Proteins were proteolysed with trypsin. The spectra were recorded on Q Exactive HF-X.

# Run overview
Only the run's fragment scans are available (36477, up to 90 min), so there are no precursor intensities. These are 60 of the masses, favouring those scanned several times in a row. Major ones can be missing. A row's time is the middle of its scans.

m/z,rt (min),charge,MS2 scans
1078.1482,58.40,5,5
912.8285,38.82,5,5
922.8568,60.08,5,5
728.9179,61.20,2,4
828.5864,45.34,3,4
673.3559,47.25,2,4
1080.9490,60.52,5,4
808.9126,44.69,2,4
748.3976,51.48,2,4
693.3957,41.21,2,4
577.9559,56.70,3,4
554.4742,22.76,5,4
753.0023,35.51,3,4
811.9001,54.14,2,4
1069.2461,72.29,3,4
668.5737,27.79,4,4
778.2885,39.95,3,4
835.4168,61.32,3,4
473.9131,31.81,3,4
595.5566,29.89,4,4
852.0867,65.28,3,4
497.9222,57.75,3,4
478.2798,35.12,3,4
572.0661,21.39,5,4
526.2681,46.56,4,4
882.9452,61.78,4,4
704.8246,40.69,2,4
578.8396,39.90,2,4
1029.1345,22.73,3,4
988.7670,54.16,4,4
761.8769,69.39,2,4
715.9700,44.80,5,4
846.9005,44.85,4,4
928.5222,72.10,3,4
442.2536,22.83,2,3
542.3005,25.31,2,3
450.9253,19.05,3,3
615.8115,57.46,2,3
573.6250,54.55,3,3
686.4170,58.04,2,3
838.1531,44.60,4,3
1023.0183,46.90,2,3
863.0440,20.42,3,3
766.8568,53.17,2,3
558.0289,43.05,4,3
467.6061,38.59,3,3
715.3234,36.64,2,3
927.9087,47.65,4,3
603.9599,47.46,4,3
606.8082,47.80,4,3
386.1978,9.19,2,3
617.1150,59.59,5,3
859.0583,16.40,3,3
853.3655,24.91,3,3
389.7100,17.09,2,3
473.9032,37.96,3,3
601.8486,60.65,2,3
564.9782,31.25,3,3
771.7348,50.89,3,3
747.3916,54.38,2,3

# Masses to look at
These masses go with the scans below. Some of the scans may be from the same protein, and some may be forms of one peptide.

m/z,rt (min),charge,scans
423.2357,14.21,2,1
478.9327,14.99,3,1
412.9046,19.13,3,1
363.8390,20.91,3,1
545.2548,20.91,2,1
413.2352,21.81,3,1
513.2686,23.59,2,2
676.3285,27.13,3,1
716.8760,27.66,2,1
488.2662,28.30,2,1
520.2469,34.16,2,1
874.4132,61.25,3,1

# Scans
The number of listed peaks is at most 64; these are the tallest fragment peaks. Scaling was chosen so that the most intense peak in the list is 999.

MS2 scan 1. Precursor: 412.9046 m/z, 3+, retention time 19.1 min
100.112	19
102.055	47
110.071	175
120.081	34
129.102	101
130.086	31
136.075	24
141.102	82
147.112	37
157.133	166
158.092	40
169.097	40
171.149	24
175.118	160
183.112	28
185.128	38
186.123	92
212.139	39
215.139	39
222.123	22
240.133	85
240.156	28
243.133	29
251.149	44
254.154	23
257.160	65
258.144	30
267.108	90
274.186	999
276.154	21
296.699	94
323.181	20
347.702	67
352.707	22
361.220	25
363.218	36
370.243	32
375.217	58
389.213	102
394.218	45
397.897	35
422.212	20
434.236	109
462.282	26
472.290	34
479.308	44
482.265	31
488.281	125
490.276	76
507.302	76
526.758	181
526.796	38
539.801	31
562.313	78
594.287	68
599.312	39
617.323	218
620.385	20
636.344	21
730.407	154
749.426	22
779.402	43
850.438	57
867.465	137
Marked peaks: 175.118 is y1; 274.186 is y2; 389.213 is y3; 488.281 is y4; 617.323 is y5; 730.407 is y6; 867.465 is y7; 434.236 is y7++; 526.796 is y8++; 562.313 is y9++; 185.128 is b2; 370.243 is b3; 507.302 is b4; 254.154 is b4++; 620.385 is b5; 749.426 is b6; 375.217 is b6++; 482.265 is b8++; 158.092 is y1-NH3; 257.160 is y2-NH3; 599.312 is y5-H2O; 850.438 is y7-NH3; 490.276 is b4-NH3; 157.133 is a2; 479.308 is a4; 215.139 is LE-CO internal; 243.133 is LE internal; 251.149 is HL internal; 323.181 is K[Carbamidomethyl]H internal; 394.218 is AK[Carbamidomethyl]H internal; 102.055 is imm(E); 110.071 is imm(H)
Candidate: LAK[Carbamidomethyl]HLEVDVR (0.90)

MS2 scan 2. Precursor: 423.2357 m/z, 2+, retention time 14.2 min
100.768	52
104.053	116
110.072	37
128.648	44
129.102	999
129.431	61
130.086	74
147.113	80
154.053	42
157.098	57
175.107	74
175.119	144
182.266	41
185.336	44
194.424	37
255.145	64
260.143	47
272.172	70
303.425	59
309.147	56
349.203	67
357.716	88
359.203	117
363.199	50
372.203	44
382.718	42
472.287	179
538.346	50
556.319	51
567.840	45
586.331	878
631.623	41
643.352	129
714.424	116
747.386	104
Marked peaks: 175.119 is y1; 272.172 is y2; 359.203 is y3; 472.287 is y4; 586.331 is y5; 714.424 is y6; 357.716 is y6++; 260.143 is b2; 255.145 is y2-NH3; 349.203 is y6-NH3++; 104.053 is imm(M)
Candidate: MKNLSPR (0.99)

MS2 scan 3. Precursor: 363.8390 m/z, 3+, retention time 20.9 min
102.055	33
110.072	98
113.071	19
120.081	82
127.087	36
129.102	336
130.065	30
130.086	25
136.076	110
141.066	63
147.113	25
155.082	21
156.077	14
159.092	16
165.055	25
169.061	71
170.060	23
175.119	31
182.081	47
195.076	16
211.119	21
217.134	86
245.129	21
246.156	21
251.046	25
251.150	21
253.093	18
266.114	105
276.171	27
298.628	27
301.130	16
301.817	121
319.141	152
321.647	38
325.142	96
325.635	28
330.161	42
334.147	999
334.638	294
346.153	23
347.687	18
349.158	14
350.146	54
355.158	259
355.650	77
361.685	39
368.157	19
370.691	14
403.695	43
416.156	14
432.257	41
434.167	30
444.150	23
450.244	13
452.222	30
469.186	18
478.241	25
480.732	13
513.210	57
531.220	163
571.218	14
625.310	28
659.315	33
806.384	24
Marked peaks: 182.081 is y1; 319.141 is y2; 434.167 is y3; 531.220 is y4; 266.114 is y4++; 659.315 is y5; 330.161 is y5++; 806.384 is y6; 403.695 is y6++; 452.222 is y7++; 301.817 is y7+++; 480.732 is y8++; 301.130 is y2-H2O; 416.156 is y3-H2O; 513.210 is y4-H2O; 321.647 is y5-NH3++; 169.061 is b2-H2O; 102.055 is a1; 350.146 is PDH internal; 478.241 is KPDH internal; 110.072 is imm(H); 120.081 is imm(F); 136.076 is imm(Y)
Candidate: EGPFKPDHY (0.99)

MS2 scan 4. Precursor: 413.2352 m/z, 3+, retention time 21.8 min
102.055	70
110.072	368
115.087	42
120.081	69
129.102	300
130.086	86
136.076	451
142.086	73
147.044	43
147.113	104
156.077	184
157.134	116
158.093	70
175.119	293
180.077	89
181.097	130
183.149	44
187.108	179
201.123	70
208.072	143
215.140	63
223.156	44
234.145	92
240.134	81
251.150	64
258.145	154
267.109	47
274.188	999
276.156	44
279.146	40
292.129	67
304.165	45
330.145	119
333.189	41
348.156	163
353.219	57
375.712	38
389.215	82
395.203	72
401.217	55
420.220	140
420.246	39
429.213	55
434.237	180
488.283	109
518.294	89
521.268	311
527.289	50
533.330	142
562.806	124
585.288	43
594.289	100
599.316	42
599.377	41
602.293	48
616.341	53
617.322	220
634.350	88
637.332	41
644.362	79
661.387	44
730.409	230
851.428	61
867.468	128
Compared with scan 1, this peptide measures about 0.99 Da heavier. The peaks in common include that scan's y1, y2, y3, y4, y5, y6, y7 and y7++. Moved by the same mass, divided by the ion's charge: that scan's b6++ to 375.712, y8++ to 527.289, y9++ to 562.806.
Marked peaks: 175.119 is y1; 274.188 is y2; 389.215 is y3; 488.283 is y4; 617.322 is y5; 730.409 is y6; 867.468 is y7; 434.237 is y7++; 527.289 is y8++; 562.806 is y9++; 375.712 is b6++; 158.093 is y1-NH3; 599.316 is y5-H2O; 353.219 is b3-H2O; 157.134 is a2; 223.156 is HL-CO internal; 251.150 is HL internal; 258.145 is AK[Carboxymethyl] internal; 395.203 is AK[Carboxymethyl]H internal; 102.055 is imm(E); 110.072 is imm(H)
Candidate: LAK[Carboxymethyl]HLEVDVR (0.75)

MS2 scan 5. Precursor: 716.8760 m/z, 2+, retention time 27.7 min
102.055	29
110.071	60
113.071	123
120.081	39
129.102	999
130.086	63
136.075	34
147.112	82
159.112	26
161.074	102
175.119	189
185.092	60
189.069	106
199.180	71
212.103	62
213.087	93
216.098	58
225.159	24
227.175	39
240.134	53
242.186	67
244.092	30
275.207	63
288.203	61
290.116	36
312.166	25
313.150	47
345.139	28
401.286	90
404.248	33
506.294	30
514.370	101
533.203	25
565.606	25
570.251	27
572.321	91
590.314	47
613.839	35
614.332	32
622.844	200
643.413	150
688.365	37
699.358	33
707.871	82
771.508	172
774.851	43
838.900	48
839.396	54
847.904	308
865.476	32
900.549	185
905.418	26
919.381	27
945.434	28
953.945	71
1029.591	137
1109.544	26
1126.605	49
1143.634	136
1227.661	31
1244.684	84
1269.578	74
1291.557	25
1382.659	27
Marked peaks: 175.119 is y1; 288.203 is y2; 401.286 is y3; 514.370 is y4; 643.413 is y5; 771.508 is y6; 900.549 is y7; 1029.591 is y8; 1143.634 is y9; 572.321 is y9++; 1244.684 is y10; 622.844 is y10++; 688.365 is y11++; 189.069 is b2; 290.116 is b3; 533.203 is b5; 919.381 is b8; 506.294 is y8-H2O++; 1126.605 is y9-NH3; 1227.661 is y10-NH3; 613.839 is y10-H2O++; 614.332 is y10-NH3++; 161.074 is a2; 707.871 is precursor-H2O++; 199.180 is IL-CO internal; 216.098 is TN internal; 227.175 is IL internal; 244.092 is NE internal; 345.139 is TNE internal; 102.055 is imm(E)
Candidate: GMTNEEKEILIR (0.99)

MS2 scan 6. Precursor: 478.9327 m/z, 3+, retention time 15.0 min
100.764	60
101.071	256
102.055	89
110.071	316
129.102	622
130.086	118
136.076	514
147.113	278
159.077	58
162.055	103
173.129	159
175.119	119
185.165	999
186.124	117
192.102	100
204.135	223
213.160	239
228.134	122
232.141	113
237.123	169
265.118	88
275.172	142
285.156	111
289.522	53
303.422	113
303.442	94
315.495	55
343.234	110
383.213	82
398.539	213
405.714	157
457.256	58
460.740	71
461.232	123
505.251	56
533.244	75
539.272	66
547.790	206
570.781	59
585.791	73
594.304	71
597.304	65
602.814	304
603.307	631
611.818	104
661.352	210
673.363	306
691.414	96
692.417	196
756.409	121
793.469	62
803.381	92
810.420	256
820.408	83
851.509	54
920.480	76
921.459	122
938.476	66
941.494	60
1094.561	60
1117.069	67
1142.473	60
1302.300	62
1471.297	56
Marked peaks: 147.113 is y1; 204.135 is y2; 275.172 is y3; 673.363 is y7; 810.420 is y8; 405.714 is y8++; 938.476 is y9; 1094.561 is y11; 547.790 is y11++; 611.818 is y12++; 661.352 is y13++; 213.160 is b2; 129.102 is y1-H2O; 130.086 is y1-NH3; 186.124 is y2-H2O; 921.459 is y9-NH3; 461.232 is y9-NH3++; 539.272 is y11-NH3++; 603.307 is y12-NH3++; 185.165 is a2; 228.134 is VQ internal; 285.156 is VQG internal; 101.071 is imm(Q); 110.071 is imm(H)
Candidate: IVQGVQHGVNQAGK (0.99)

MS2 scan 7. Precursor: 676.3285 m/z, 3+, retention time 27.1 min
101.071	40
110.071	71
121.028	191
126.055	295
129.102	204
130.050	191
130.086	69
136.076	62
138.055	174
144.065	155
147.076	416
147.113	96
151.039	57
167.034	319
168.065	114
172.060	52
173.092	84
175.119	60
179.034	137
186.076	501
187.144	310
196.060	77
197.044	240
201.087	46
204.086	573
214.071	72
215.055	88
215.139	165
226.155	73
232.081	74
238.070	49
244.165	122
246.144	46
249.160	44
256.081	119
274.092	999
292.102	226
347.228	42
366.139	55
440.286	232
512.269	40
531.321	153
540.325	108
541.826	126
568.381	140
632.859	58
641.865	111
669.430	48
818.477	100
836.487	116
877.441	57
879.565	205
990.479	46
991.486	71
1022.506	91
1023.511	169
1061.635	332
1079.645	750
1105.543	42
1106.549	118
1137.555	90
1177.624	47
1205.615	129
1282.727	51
Marked peaks: 147.113 is y1; 244.165 is y2; 568.381 is y5; 669.430 is y6; 879.565 is y8; 440.286 is y8++; 201.087 is b2; 512.269 is b5; 836.487 is b8; 129.102 is y1-H2O; 130.086 is y1-NH3; 226.155 is y2-H2O; 818.477 is b8-H2O; 173.092 is a2; 138.055 is HexNAc fragment oxonium; 144.065 is HexNAc fragment oxonium; 168.065 is HexNAc-2H2O oxonium; 186.076 is HexNAc-H2O oxonium; 204.086 is HexNAc oxonium; 274.092 is NeuAc-H2O oxonium; 292.102 is NeuAc oxonium; 366.139 is HexHexNAc oxonium; 540.325 is Y0++; 641.865 is Y1++; 1079.645 is Y0; 1282.727 is Y1; 187.144 is LT-CO internal; 215.139 is LT internal
Candidate: EAPLT[Glycan:O-HexNAc1Hex1NeuAc2]PKVPK (0.90)

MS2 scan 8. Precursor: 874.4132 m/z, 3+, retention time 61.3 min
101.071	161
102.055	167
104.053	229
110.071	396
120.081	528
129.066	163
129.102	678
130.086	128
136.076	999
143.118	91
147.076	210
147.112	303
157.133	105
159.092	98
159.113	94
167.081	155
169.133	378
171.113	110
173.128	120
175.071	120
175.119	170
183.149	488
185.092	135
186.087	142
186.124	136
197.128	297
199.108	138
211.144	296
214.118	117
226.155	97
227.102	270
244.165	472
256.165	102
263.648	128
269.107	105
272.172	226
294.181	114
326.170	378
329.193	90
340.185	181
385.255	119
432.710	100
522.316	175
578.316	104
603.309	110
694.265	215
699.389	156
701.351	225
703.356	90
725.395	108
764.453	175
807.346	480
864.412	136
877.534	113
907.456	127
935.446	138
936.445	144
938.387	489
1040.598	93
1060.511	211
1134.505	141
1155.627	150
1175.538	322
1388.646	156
Marked peaks: 147.112 is y1; 725.395 is y5; 1060.511 is y8; 1175.538 is y9; 1388.646 is y11; 269.107 is b2; 694.265 is b5; 807.346 is b6; 938.387 is b7; 1134.505 is b9; 129.102 is y1-H2O; 130.086 is y1-NH3; 104.053 is imm(M); 110.071 is imm(H); 120.081 is imm(F); 136.076 is imm(Y); 159.092 is imm(W)
Candidate: HMDFYIMPVVNVDGYDYTWKK (0.99)

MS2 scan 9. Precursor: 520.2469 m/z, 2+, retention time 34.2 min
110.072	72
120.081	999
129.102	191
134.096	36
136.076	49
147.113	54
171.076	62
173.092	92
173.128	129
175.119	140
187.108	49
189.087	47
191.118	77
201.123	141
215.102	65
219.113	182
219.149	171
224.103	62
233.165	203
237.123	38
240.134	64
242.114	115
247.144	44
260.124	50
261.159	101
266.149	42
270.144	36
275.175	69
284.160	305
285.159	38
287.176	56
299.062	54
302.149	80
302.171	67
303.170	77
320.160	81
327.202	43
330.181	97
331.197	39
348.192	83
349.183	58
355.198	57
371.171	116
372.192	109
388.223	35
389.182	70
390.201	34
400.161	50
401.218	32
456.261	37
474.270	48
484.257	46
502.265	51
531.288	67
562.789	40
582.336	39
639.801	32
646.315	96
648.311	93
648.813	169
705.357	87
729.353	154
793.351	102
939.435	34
Marked peaks: 175.119 is y1; 531.288 is y4; 266.149 is y4++; 646.315 is y5; 793.351 is y6; 247.144 is b2; 729.353 is y6-CH4SO; 330.181 is b3-CH4SO; 219.149 is a2; 120.081 is imm(F)
Candidate: FVM[Oxidation]DIQDR (0.98)

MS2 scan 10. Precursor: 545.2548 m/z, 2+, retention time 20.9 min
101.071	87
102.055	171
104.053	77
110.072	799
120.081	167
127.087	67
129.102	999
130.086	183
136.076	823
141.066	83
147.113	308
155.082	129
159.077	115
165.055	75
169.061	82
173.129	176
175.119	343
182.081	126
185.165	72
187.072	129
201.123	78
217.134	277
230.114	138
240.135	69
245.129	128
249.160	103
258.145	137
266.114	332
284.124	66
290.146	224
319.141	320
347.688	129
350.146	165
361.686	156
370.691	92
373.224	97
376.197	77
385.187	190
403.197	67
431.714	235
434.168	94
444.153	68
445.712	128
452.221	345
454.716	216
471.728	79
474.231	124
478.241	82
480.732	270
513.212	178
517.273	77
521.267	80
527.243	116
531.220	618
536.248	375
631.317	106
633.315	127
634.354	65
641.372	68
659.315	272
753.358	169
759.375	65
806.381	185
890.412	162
Same neutral mass as scan 3, in a different charge state and at about the same time. The peaks in common include scan 3's y2, y3, y4, y4++, y5, y6, y7++ and y8++.
Marked peaks: 182.081 is y1; 319.141 is y2; 434.168 is y3; 531.220 is y4; 266.114 is y4++; 659.315 is y5; 806.381 is y6; 452.221 is y7++; 480.732 is y8++; 187.072 is b2; 284.124 is b3; 454.716 is b8++; 513.212 is y4-H2O; 471.728 is y8-H2O++; 169.061 is b2-H2O; 753.358 is b7-H2O; 890.412 is b8-H2O; 445.712 is b8-H2O++; 102.055 is a1; 159.077 is a2; 536.248 is precursor-H2O++; 127.087 is GP-CO internal; 155.082 is GP internal; 217.134 is PF-CO internal; 245.129 is PF internal; 350.146 is PDH internal; 373.224 is PFK internal; 478.241 is KPDH internal; 110.072 is imm(H); 120.081 is imm(F); 136.076 is imm(Y)
Candidate: EGPFKPDHY (0.99)

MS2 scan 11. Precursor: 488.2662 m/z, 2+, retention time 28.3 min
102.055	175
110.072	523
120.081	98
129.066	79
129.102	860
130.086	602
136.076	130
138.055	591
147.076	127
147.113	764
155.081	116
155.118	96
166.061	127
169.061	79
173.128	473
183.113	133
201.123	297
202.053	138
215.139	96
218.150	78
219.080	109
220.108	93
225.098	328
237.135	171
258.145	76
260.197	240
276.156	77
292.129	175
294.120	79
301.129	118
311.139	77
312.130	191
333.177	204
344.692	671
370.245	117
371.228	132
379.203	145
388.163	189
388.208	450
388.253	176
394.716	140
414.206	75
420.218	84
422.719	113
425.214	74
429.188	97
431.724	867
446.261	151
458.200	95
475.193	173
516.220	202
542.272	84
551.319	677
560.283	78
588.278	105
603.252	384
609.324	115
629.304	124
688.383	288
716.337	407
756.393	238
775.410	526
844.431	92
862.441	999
Marked peaks: 147.113 is y1; 260.197 is y2; 388.253 is y3; 551.319 is y4; 688.383 is y5; 344.692 is y5++; 775.410 is y6; 388.208 is y6++; 862.441 is y7; 431.724 is y7++; 201.123 is b2; 425.214 is b4; 588.278 is b5; 716.337 is b6; 129.102 is y1-H2O; 130.086 is y1-NH3; 370.245 is y3-H2O; 371.228 is y3-NH3; 379.203 is y6-H2O++; 844.431 is y7-H2O; 422.719 is y7-H2O++; 183.113 is b2-H2O; 173.128 is a2; 560.283 is a5; 225.098 is SH internal; 292.129 is YQ internal; 294.120 is SSH-H2O internal; 301.129 is HY internal; 312.130 is SSH internal; 388.163 is SHY internal; 429.188 is HYQ internal; 475.193 is SSHY internal; 516.220 is SHYQ internal; 542.272 is HYQL internal; 110.072 is imm(H); 136.076 is imm(Y)
Candidate: ISSHYQLK (0.99)

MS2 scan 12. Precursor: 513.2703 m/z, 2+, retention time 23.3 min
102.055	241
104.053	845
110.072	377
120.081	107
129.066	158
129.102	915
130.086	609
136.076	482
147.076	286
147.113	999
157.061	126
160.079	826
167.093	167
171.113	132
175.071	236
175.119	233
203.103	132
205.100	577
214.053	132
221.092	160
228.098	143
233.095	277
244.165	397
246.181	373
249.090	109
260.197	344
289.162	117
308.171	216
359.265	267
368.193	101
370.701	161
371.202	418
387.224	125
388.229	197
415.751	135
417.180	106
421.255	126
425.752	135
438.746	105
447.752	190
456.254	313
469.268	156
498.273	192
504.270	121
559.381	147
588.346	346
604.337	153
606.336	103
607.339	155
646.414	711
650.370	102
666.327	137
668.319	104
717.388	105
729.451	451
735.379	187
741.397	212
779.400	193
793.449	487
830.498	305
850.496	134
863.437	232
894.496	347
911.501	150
Marked peaks: 147.113 is y1; 260.197 is y2; 359.265 is y3; 559.381 is y5; 646.414 is y6; 793.449 is y7; 894.496 is y8; 447.752 is y8++; 233.095 is b2; 129.102 is y1-H2O; 130.086 is y1-NH3; 729.451 is y7-CH4SO; 830.498 is y8-CH4SO; 415.751 is y8-CH4SO++; 438.746 is y8-H2O++; 205.100 is a2; 504.270 is precursor-H2O++; 387.224 is STVV internal; 104.053 is imm(M)
Candidate: MTM[Oxidation]STVVLK (0.99)

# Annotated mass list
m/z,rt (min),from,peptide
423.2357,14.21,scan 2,MKNLSPR
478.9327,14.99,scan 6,IVQGVQHGVNQAGK
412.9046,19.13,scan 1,LAK[Carbamidomethyl]HLEVDVR
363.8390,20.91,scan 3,EGPFKPDHY
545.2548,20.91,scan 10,EGPFKPDHY
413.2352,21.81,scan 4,LAK[Carboxymethyl]HLEVDVR (uncertain)
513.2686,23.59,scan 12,MTM[Oxidation]STVVLK
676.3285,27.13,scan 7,EAPLT[Glycan:O-HexNAc1Hex1NeuAc2]PKVPK
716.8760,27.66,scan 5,GMTNEEKEILIR
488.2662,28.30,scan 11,ISSHYQLK
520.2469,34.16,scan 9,FVM[Oxidation]DIQDR
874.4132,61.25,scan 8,HMDFYIMPVVNVDGYDYTWKK